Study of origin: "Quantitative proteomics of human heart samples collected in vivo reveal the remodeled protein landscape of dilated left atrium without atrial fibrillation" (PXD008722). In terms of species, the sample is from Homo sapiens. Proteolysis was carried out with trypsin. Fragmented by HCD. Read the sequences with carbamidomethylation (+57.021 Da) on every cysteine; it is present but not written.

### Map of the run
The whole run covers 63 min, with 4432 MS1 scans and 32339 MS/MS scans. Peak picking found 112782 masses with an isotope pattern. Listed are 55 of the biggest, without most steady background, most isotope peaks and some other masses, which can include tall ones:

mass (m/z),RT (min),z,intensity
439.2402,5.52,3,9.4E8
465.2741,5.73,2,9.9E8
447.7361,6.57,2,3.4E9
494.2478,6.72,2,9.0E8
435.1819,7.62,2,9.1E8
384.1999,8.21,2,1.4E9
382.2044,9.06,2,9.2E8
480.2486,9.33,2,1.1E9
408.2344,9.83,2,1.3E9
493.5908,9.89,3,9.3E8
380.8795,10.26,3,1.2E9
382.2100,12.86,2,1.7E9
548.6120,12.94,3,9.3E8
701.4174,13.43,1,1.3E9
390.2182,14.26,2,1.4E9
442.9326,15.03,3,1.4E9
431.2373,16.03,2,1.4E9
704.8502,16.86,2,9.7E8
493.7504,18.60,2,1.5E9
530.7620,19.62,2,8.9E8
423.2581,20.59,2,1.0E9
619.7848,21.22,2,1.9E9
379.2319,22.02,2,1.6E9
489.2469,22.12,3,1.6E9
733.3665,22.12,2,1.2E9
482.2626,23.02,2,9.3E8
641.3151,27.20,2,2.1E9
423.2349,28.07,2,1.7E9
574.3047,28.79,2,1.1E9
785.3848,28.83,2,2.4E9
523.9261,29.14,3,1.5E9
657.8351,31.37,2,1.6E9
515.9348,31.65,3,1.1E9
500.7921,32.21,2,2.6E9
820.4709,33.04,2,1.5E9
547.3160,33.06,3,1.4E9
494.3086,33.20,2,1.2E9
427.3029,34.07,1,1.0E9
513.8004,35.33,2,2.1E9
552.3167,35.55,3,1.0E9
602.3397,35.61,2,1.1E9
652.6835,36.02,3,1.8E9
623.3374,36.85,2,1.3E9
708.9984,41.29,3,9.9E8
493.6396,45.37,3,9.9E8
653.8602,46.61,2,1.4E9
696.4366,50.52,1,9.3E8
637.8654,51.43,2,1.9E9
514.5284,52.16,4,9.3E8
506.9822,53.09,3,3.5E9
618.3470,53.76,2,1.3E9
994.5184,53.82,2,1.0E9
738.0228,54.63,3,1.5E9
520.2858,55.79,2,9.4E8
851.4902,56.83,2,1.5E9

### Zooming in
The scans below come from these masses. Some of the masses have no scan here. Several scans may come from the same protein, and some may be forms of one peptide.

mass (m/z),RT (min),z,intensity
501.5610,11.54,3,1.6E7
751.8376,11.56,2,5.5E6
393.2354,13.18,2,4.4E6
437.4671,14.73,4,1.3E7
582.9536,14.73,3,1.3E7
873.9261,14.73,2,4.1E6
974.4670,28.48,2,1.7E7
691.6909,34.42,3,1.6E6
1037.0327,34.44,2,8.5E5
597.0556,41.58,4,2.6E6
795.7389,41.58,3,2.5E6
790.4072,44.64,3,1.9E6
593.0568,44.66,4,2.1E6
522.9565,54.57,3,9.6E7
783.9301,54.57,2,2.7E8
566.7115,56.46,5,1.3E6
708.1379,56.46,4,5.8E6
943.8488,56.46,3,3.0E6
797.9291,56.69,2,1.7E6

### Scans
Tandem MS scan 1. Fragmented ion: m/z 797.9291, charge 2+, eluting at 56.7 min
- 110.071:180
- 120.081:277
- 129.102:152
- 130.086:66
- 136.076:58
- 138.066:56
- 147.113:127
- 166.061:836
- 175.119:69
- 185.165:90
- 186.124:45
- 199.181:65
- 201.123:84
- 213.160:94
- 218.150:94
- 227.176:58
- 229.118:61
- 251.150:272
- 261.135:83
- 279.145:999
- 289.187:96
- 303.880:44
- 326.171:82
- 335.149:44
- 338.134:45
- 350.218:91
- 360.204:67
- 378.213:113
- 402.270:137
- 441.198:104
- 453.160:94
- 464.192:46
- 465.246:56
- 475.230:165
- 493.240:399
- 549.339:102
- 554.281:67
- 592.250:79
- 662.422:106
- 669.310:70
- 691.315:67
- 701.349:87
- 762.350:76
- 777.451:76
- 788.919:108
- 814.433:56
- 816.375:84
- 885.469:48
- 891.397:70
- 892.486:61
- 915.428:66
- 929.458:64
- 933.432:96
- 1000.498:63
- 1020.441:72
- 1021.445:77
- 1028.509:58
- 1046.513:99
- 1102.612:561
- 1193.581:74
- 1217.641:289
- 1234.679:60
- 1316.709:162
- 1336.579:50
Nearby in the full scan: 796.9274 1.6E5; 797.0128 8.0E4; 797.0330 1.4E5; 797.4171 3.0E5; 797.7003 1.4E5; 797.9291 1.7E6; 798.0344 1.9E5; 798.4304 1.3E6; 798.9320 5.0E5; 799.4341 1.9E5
Best candidate: [+27.9949]-HLVDPIDDLFLAAK - 85%
From: D-glutamate cyclase, mitochondrial (DGLUCY, Q7Z3D6)
Matched peaks: y1 = 147.11, y2 = 218.15, y3 = 289.19, y4 = 402.27, y5 = 549.34, y6 = 662.42, y7 = 777.45, y10 = 1102.61, y11 = 1217.64, y12 = 1316.71, b1 = 166.06, b2 = 279.15, b3 = 378.21, b4 = 493.24, b8 = 933.43, b9 = 1046.51, b10 = 1193.58, y1-H2O = 129.10, y1-NH3 = 130.09, y2-NH3 = 201.12, b2-H2O = 261.14, b3-H2O = 360.20, b4-H2O = 475.23, b8-H2O = 915.43, b9-H2O = 1028.51, a1 = 138.07, a2 = 251.15, a3 = 350.22, a4 = 465.25, prec-H2O++ = 788.92, LV-CO internal = 185.17, LV internal = 213.16, ID internal = 229.12, DPI internal = 326.17, DPID internal = 441.20, PIDDL internal = 554.28, PIDDLF internal = 701.35, imm H = 110.07, imm F = 120.08

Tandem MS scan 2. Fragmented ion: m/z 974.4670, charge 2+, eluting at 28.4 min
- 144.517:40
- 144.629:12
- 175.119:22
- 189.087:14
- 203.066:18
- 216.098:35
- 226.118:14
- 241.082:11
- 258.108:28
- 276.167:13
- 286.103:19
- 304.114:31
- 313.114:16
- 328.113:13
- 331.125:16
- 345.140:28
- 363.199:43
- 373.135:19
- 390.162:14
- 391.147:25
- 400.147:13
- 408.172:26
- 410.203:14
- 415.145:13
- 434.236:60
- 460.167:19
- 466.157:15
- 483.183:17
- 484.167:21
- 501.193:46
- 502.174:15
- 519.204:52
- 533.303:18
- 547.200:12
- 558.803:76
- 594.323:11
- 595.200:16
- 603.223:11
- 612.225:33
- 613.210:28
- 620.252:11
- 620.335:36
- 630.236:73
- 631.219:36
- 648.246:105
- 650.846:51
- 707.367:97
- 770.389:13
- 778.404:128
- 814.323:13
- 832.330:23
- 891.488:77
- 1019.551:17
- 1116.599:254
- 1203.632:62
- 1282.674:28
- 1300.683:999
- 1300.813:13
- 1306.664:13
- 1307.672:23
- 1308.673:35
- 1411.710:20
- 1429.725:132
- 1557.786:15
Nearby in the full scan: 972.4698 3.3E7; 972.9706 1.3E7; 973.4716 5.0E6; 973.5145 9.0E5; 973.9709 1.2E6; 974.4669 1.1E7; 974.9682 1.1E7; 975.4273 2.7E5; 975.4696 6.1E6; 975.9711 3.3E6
Best candidate: TSN[+0.9840]SQEPSPQLASSVASTR - 99%
From: a variant or close relative of PDZ and LIM domain protein 5 (PDLIM5, Q96HC4)
Matched peaks: y1 = 175.12, y2 = 276.17, y3 = 363.20, y4 = 434.24, y5 = 533.30, y6 = 620.34, y7 = 707.37, y8 = 778.40, y9 = 891.49, y10 = 1019.55, y11 = 1116.60, y11++ = 558.80, y12 = 1203.63, y13 = 1300.68, y13++ = 650.85, y14 = 1429.73, y15 = 1557.79, b2 = 189.09, b3 = 304.11, b4 = 391.15, b5 = 519.20, b6 = 648.25, b8 = 832.33, y13-H2O = 1282.67, y14-H2O = 1411.71, y15-H2O++ = 770.39, b3-H2O = 286.10, b4-H2O = 373.14, b5-H2O = 501.19, b5-NH3 = 502.17, b6-H2O = 630.24, b6-NH3 = 631.22, b8-H2O = 814.32, a6 = 620.25, SN[+0.9840] internal = 203.07, SQ internal = 216.10, PQ internal = 226.12, QE internal = 258.11, N[+0.9840]SQ-H2O internal = 313.11, N[+0.9840]SQ internal = 331.13, SQE internal = 345.14, PSPQ internal = 410.20, N[+0.9840]SQE internal = 460.17, PSPQLA internal = 594.32

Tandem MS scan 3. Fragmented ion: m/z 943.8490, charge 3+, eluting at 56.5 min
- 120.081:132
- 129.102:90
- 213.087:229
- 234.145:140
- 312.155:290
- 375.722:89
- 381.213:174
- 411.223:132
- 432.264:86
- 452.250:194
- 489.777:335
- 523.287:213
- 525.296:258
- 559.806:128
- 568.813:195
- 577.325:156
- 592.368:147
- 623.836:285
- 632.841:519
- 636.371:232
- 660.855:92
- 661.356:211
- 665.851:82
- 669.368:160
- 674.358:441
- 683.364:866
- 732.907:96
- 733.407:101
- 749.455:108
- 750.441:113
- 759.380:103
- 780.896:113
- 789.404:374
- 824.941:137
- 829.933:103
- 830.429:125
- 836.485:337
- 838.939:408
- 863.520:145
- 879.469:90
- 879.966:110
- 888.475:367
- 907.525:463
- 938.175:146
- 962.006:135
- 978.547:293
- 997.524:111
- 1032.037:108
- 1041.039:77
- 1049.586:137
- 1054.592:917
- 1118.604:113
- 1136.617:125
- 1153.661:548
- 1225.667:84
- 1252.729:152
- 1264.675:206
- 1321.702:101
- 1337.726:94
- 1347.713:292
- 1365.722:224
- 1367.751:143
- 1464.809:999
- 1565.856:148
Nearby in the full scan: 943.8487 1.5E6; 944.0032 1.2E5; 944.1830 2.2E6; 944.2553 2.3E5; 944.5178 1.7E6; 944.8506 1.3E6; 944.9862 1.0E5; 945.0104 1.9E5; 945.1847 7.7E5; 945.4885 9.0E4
Best candidate: KRGIHSAIDASQTPDVVFASILAAFSK - 99%
From: Adenylate kinase 2, mitochondrial (AK2, P54819)
Matched peaks: y2 = 234.15, y3 = 381.21, y4 = 452.25, y5 = 523.29, y6 = 636.37, y7 = 749.46, y8 = 836.49, y9 = 907.53, y10 = 1054.59, y11 = 1153.66, y12 = 1252.73, y13 = 1367.75, y14 = 1464.81, y14++ = 732.91, y15 = 1565.86, b5 = 592.37, b7 = 750.44, b7++ = 375.72, b8 = 863.52, b8++ = 432.26, b9 = 978.55, b9++ = 489.78, b10 = 1049.59, b10++ = 525.30, b11 = 1136.62, b11++ = 568.81, b12 = 1264.68, b12++ = 632.84, b13 = 1365.72, b13++ = 683.36, b15++ = 789.40, b16++ = 838.94, b17++ = 888.48, b18++ = 962.01, b19++ = 997.52, b20++ = 1041.04, y1-H2O = 129.10, b7-NH3 = 733.41, b11-H2O = 1118.60, b11-H2O++ = 559.81, b12-H2O++ = 623.84, b13-H2O = 1347.71, b13-H2O++ = 674.36, b15-NH3++ = 780.90, b16-H2O++ = 829.93, b16-NH3++ = 830.43, b17-H2O++ = 879.47, b17-NH3++ = 879.97, b20-H2O++ = 1032.04, a13 = 1337.73, prec-NH3+++ = 938.18, PD internal = 213.09, PDV internal = 312.16, PDVV internal = 411.22, imm F = 120.08

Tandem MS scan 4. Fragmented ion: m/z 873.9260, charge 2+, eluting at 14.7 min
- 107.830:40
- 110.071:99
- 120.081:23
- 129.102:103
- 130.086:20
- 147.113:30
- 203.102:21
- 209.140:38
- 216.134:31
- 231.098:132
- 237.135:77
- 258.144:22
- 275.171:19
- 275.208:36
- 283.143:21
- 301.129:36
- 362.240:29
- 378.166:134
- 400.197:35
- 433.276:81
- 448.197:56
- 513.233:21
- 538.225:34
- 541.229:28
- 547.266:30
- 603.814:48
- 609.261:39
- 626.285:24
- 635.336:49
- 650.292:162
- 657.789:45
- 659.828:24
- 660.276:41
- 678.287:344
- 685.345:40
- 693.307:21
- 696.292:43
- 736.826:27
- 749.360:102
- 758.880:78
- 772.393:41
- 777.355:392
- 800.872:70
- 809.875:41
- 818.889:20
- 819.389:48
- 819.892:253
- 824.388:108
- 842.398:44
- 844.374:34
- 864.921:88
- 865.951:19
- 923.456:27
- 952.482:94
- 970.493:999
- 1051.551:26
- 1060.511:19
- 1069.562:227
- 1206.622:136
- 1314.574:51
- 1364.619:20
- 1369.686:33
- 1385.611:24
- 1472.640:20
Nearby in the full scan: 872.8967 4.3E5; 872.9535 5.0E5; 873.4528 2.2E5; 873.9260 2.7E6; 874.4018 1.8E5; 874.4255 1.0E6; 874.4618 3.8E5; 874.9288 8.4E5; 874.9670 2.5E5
Best candidate: TEFYHVPTHSDASKK - 99%
From: PDZ and LIM domain protein 5 (PDLIM5, Q96HC4)
Matched peaks: y1 = 147.11, y2 = 275.21, y3 = 362.24, y4 = 433.28, y6 = 635.34, y7 = 772.39, y9 = 970.49, y10 = 1069.56, y11 = 1206.62, y11++ = 603.81, y12 = 1369.69, y12++ = 685.35, y13++ = 758.88, b2 = 231.10, b3 = 378.17, b4 = 541.23, b5 = 678.29, b6 = 777.36, b11 = 1314.57, b11++ = 657.79, b12 = 1385.61, b12++ = 693.31, b13 = 1472.64, b13++ = 736.83, b14++ = 800.87, y1-H2O = 129.10, y1-NH3 = 130.09, y9-H2O = 952.48, y10-H2O = 1051.55, b5-H2O = 660.28, a2 = 203.10, a4 = 513.23, a5 = 650.29, a6 = 749.36, prec-H2O++ = 864.92, HV-CO internal = 209.14, SK internal = 216.13, HV internal = 237.14, YH internal = 301.13, YHV internal = 400.20, FYH internal = 448.20, PTHSD internal = 538.23, FYHV internal = 547.27, PTHSDA internal = 609.26, imm H = 110.07, imm F = 120.08

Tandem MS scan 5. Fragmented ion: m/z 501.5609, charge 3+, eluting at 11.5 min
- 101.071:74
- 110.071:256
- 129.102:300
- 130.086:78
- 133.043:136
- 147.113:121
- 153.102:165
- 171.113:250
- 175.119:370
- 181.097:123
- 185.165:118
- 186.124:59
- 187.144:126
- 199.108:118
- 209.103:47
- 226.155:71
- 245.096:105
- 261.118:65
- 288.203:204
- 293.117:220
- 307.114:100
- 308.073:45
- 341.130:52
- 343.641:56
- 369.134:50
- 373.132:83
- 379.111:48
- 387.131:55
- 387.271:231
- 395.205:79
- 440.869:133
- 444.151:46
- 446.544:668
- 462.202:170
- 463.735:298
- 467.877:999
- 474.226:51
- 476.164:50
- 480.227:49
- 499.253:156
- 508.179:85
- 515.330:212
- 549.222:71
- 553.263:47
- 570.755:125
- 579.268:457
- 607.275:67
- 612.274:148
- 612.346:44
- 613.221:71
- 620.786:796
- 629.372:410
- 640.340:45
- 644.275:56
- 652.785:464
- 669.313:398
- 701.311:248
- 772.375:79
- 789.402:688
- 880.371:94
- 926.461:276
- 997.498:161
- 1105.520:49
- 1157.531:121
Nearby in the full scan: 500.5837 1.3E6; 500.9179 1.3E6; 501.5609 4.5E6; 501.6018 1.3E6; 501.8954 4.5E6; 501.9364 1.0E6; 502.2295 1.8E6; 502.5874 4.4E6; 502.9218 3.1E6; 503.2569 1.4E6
Best candidate: TPM[+15.9949]CAHCNQVIR - 99%
From: PDZ and LIM domain protein 5 (PDLIM5, Q96HC4)
Matched peaks: y1 = 175.12, y2 = 288.20, y3 = 387.27, y4 = 515.33, y5 = 629.37, y6 = 789.40, y6++ = 395.21, y7 = 926.46, y7++ = 463.74, y8 = 997.50, y8++ = 499.25, y9 = 1157.53, y9++ = 579.27, y10++ = 652.79, y11++ = 701.31, y11+++ = 467.88, b2 = 199.11, y5-NH3 = 612.35, y6-NH3 = 772.38, y9-NH3++ = 570.76, y10-CH4SO++ = 620.79, y10-NH3++ = 644.28, y11-CH4SO++ = 669.31, b2-H2O = 181.10, a2 = 171.11, prec-CH4SO+++ = 480.23, AH internal = 209.10, PM[+15.9949] internal = 245.10, M[+15.9949]C internal = 308.07, CAH internal = 369.13, M[+15.9949]CA internal = 379.11, PM[+15.9949]CA internal = 476.16, PM[+15.9949]CAH internal = 613.22, imm Q = 101.07, imm H = 110.07, imm C(cam) = 133.04

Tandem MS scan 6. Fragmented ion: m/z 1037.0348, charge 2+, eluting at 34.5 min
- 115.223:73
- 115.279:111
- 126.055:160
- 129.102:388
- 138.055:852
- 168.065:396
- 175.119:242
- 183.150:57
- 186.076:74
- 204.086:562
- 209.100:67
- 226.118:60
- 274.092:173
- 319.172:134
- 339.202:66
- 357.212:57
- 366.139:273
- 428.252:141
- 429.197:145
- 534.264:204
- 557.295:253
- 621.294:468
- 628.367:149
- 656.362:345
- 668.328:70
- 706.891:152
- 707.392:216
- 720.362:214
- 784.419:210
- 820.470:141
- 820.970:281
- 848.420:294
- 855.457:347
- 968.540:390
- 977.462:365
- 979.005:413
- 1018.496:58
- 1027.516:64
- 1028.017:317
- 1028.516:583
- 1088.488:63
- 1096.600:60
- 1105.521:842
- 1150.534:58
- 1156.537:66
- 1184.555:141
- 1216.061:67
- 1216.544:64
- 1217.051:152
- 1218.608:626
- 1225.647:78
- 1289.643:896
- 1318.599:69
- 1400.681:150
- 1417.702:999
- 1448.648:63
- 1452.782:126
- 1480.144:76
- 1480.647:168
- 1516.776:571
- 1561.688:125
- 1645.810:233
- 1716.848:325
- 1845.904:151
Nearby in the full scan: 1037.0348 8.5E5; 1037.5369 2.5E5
Best candidate: KVEAEVQAIQEQVSSQGSR - 99%
From: EMILIN-3 (EMILIN3, Q9NT22)
Matched peaks: y1 = 175.12, y3 = 319.17, y5 = 534.26, y6 = 621.29, y7 = 720.36, y8 = 848.42, y9 = 977.46, y10 = 1105.52, y11 = 1218.61, y12 = 1289.64, y13 = 1417.70, y14 = 1516.78, y15 = 1645.81, y16 = 1716.85, y17 = 1845.90, b3 = 357.21, b4 = 428.25, b5 = 557.30, b6 = 656.36, b7 = 784.42, b8 = 855.46, b9 = 968.54, b10 = 1096.60, b11 = 1225.65, y10-NH3 = 1088.49, y13-NH3 = 1400.68, b3-H2O = 339.20, a6 = 628.37, prec-H2O++ = 1028.02, prec-NH3++ = 1028.52, VEAE internal = 429.20

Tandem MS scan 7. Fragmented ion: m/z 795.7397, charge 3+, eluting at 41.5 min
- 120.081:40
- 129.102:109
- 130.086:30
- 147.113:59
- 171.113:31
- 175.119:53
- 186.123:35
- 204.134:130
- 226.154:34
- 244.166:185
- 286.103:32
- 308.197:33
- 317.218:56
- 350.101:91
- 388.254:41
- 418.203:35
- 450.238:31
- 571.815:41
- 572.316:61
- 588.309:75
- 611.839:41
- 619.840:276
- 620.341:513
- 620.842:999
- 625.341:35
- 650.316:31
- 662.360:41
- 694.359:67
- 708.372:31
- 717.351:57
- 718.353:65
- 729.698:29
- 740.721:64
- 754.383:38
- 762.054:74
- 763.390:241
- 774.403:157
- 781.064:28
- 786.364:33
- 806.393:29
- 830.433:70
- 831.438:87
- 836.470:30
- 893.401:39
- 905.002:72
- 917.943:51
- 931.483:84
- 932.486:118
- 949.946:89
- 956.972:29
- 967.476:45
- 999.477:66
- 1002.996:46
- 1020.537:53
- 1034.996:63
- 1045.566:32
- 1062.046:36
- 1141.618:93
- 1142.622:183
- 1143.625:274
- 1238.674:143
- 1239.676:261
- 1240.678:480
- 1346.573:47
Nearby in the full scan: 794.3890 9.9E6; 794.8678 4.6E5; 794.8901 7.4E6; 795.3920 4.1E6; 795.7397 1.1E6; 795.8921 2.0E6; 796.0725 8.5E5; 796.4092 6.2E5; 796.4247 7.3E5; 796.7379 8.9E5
Compared with scan 5, this peptide measures about 882.54 Da heavier. Shifted by that mass, divided by the ion's charge: scan 5's y6++ to 836.47 (y15++ here), y7++ to 905.00 (y16++ here), y9++ to 1020.54 (y18++ here), y11+++ to 762.05 (y20+++ here).
Best candidate: TPM[+15.9949]CAHCNQVIRGPFLVALGK - 90%
From: PDZ and LIM domain protein 5 (PDLIM5, Q96HC4)
Matched peaks: y1 = 147.11, y2 = 204.13, y3 = 317.22, y4 = 388.25, y5++ = 244.17, y15++ = 836.47, y16++ = 905.00, y18++ = 1020.54, y20+++ = 762.05, b15++ = 893.40, b16++ = 949.95, b17++ = 999.48, b18++ = 1035.00, y1-H2O = 129.10, y1-NH3 = 130.09, y2-H2O = 186.12, a2 = 171.11, prec-CH4SO+++ = 774.40, imm F = 120.08

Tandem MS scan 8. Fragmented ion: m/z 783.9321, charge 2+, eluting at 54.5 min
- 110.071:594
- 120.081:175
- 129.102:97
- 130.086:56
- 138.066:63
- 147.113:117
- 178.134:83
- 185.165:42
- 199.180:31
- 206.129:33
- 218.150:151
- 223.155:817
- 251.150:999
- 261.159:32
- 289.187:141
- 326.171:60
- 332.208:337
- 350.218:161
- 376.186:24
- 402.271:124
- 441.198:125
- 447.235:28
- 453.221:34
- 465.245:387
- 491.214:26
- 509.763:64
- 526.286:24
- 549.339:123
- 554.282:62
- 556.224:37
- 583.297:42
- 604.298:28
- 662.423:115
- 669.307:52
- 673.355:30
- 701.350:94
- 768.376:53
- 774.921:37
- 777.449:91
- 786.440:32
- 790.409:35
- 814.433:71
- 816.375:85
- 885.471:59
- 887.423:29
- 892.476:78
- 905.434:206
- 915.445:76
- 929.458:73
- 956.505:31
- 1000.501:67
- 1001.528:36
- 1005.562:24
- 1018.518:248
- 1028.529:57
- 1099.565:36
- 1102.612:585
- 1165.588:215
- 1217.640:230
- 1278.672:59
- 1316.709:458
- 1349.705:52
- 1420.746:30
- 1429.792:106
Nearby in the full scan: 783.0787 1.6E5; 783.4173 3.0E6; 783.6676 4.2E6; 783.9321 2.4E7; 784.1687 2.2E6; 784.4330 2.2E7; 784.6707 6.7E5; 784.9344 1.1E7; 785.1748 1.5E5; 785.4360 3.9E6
Against scan 1, the neutral mass is about 27.99 Da lighter. Recurring here: scan 1's y3, y4, y5, y6, y7, y10, y11 and y12. Moved by the same mass: scan 1's b2 to 251.15, b3 to 350.22, b4 to 465.25, b8 to 905.43, b9 to 1018.52.
Best candidate: HLVDPIDDLFLAAK - 99%
From: D-glutamate cyclase, mitochondrial (DGLUCY, Q7Z3D6)
Matched peaks: y1 = 147.11, y2 = 218.15, y3 = 289.19, y4 = 402.27, y5 = 549.34, y6 = 662.42, y7 = 777.45, y8 = 892.48, y9 = 1005.56, y10 = 1102.61, y11 = 1217.64, y12 = 1316.71, y13 = 1429.79, b2 = 251.15, b3 = 350.22, b4 = 465.25, b7 = 790.41, b8 = 905.43, b8++ = 453.22, b9 = 1018.52, b9++ = 509.76, b10 = 1165.59, b10++ = 583.30, b11 = 1278.67, b12 = 1349.71, b13 = 1420.75, y1-H2O = 129.10, y1-NH3 = 130.09, b3-H2O = 332.21, b4-H2O = 447.24, b8-H2O = 887.42, b9-H2O = 1000.50, a2 = 223.16, prec-H2O++ = 774.92, LF internal = 261.16, DPI internal = 326.17, DLF internal = 376.19, DPID internal = 441.20, DDLF internal = 491.21, PIDDL internal = 554.28, PIDDLF internal = 701.35, imm H = 110.07, imm F = 120.08

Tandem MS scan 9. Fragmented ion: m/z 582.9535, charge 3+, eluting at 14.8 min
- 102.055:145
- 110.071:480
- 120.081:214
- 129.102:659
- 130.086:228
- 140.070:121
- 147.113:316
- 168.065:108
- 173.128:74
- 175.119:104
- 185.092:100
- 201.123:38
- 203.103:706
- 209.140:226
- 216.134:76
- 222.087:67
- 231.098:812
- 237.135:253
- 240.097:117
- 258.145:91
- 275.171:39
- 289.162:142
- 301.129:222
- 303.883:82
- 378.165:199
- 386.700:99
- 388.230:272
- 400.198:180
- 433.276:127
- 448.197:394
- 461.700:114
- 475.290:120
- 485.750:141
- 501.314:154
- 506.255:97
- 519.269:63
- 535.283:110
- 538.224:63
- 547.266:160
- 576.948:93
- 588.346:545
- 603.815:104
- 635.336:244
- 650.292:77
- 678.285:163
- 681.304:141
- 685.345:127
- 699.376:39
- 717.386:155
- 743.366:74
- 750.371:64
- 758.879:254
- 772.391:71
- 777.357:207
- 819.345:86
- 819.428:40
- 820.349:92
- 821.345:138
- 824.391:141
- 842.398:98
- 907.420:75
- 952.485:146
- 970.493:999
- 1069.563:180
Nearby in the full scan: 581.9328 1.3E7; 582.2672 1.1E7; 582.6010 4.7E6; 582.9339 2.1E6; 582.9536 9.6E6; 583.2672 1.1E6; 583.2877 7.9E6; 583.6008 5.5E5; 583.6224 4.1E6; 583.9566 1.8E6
Same neutral mass as scan 4, at another charge and at about the same time. Shared peaks include scan 4's y4, y6, y7, y9, y10, y11++, y12++ and y13++.
Best candidate: TEFYHVPTHSDASKK - 99%
From: PDZ and LIM domain protein 5 (PDLIM5, Q96HC4)
Matched peaks: y1 = 147.11, y4 = 433.28, y6 = 635.34, y7 = 772.39, y7++ = 386.70, y9 = 970.49, y9++ = 485.75, y10 = 1069.56, y10++ = 535.28, y11++ = 603.82, y12++ = 685.35, y13++ = 758.88, y13+++ = 506.26, b2 = 231.10, b3 = 378.17, b5 = 678.29, b6 = 777.36, y1-H2O = 129.10, y1-NH3 = 130.09, y9-H2O = 952.49, y13-NH3++ = 750.37, a2 = 203.10, a5 = 650.29, prec-H2O+++ = 576.95, HV-CO internal = 209.14, SK internal = 216.13, HV internal = 237.14, YH internal = 301.13, YHV internal = 400.20, FYH internal = 448.20, PTHSD internal = 538.22, FYHV internal = 547.27, imm E = 102.06, imm H = 110.07, imm F = 120.08

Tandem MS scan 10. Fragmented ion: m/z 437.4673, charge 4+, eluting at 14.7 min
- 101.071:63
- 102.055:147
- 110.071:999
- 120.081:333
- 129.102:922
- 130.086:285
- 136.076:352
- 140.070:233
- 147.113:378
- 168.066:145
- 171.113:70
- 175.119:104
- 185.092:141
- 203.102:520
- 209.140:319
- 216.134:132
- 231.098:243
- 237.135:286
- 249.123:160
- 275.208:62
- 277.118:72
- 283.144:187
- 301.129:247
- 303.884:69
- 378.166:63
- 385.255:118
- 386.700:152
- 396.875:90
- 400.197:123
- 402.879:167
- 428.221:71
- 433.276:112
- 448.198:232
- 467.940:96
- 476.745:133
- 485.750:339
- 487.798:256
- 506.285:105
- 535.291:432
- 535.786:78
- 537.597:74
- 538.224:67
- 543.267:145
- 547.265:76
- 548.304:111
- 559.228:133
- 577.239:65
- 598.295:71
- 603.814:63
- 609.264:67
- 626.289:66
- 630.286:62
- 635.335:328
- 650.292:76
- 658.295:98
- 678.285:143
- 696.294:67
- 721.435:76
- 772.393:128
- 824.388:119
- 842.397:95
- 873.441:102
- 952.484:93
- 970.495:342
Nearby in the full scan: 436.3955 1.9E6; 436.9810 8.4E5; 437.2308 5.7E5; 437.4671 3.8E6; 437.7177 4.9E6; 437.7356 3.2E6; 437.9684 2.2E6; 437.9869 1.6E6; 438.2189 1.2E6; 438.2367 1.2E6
Same neutral mass as scan 9, in a different charge state and at about the same time. Shared peaks include scan 9's y4, y6, y7, y7++, y9, y9++, y10++ and y11++.
Best candidate: TEFYHVPTHSDASKK - 99%
From: PDZ and LIM domain protein 5 (PDLIM5, Q96HC4)
Matched peaks: y1 = 147.11, y2 = 275.21, y4 = 433.28, y5 = 548.30, y6 = 635.34, y7 = 772.39, y7++ = 386.70, y8 = 873.44, y9 = 970.50, y9++ = 485.75, y10++ = 535.29, y11++ = 603.81, y11+++ = 402.88, b2 = 231.10, b3 = 378.17, b5 = 678.29, y1-H2O = 129.10, y1-NH3 = 130.09, y8-H2O++ = 428.22, y9-H2O = 952.48, y9-H2O++ = 476.75, a2 = 203.10, a5 = 650.29, HV-CO internal = 209.14, SK internal = 216.13, HV internal = 237.14, EF-CO internal = 249.12, EF internal = 277.12, YH internal = 301.13, YHV internal = 400.20, FYH internal = 448.20, PTHSD internal = 538.22, FYHV internal = 547.27, EFYH internal = 577.24, PTHSDA internal = 609.26, imm E = 102.06, imm H = 110.07, imm F = 120.08, imm Y = 136.08

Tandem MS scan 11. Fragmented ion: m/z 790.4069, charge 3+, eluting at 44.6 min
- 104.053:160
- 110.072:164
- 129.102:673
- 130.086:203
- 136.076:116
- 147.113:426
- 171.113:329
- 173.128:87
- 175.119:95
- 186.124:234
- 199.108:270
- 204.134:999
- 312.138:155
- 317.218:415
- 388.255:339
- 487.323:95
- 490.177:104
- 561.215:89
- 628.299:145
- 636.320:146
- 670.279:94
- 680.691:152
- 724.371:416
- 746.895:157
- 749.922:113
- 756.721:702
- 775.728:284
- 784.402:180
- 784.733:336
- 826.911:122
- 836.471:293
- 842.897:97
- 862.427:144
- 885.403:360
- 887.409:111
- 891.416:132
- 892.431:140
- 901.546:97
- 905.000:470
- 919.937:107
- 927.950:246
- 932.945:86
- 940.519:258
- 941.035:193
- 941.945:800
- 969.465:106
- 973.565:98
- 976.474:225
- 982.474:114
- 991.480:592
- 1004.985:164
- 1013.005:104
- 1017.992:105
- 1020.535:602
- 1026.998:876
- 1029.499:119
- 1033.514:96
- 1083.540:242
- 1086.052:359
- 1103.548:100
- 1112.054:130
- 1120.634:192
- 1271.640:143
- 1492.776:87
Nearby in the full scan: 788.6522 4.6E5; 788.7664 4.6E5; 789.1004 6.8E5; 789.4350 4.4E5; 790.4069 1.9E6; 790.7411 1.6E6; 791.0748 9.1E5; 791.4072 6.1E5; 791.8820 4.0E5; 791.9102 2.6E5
Relative to scan 7, the neutral mass is about 16.00 Da lighter. Shared peaks include scan 7's y1, y2, y3, y4, y15++, y16++ and y18++. Shifted by that mass, divided by the ion's charge: that scan's b15++ to 885.40, b16++ to 941.95, b17++ to 991.48, b18++ to 1027.00, y20+++ to 756.72.
Best candidate: TPMCAHCNQVIRGPFLVALGK - 99%
From: PDZ and LIM domain protein 5 (PDLIM5, Q96HC4)
Matched peaks: y1 = 147.11, y2 = 204.13, y3 = 317.22, y4 = 388.26, y5 = 487.32, y9 = 901.55, y15++ = 836.47, y16++ = 905.00, y17++ = 940.52, y18++ = 1020.54, y18+++ = 680.69, y19++ = 1086.05, y19+++ = 724.37, y20+++ = 756.72, b2 = 199.11, b4 = 490.18, b5 = 561.22, b15++ = 885.40, b16++ = 941.95, b17++ = 991.48, b18++ = 1027.00, b19++ = 1083.54, b20++ = 1112.05, y1-H2O = 129.10, y1-NH3 = 130.09, y2-H2O = 186.12, b3-H2O = 312.14, b16-H2O++ = 932.95, b17-H2O++ = 982.47, b18-H2O++ = 1017.99, b20-NH3++ = 1103.55, a2 = 171.11, prec-H2O+++ = 784.40, prec-NH3+++ = 784.73, imm M = 104.05, imm H = 110.07

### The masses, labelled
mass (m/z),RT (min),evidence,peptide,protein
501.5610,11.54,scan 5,TPM[+15.9949]CAHCNQVIR,PDLIM5
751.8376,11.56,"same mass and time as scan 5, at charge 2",TPM[+15.9949]CAHCNQVIR,PDLIM5
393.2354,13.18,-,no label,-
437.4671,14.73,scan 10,TEFYHVPTHSDASKK,PDLIM5
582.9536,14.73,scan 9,TEFYHVPTHSDASKK,PDLIM5
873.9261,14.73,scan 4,TEFYHVPTHSDASKK,PDLIM5
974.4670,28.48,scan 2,TSN[+0.9840]SQEPSPQLASSVASTR,a variant or close relative of PDLIM5
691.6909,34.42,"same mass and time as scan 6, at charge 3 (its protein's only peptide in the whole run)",KVEAEVQAIQEQVSSQGSR,EMILIN3 (rests on one peptide)
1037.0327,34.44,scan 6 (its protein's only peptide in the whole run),KVEAEVQAIQEQVSSQGSR,EMILIN3 (rests on one peptide)
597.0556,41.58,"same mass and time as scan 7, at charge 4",TPM[+15.9949]CAHCNQVIRGPFLVALGK,PDLIM5
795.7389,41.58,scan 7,TPM[+15.9949]CAHCNQVIRGPFLVALGK,PDLIM5
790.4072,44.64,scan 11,TPMCAHCNQVIRGPFLVALGK,PDLIM5
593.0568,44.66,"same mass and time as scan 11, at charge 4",TPMCAHCNQVIRGPFLVALGK,PDLIM5
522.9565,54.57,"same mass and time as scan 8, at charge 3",HLVDPIDDLFLAAK,DGLUCY
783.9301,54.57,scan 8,HLVDPIDDLFLAAK,DGLUCY
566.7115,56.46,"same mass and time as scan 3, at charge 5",KRGIHSAIDASQTPDVVFASILAAFSK,AK2
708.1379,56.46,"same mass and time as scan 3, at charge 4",KRGIHSAIDASQTPDVVFASILAAFSK,AK2
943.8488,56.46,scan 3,KRGIHSAIDASQTPDVVFASILAAFSK,AK2
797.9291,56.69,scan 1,[+27.9949]-HLVDPIDDLFLAAK,DGLUCY

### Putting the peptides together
- Scans 2, 4, 5, 7, 9, 10 and 11: 4 peptides of PDZ and LIM domain protein 5 (PDLIM5, Q96HC4) or of its close relatives.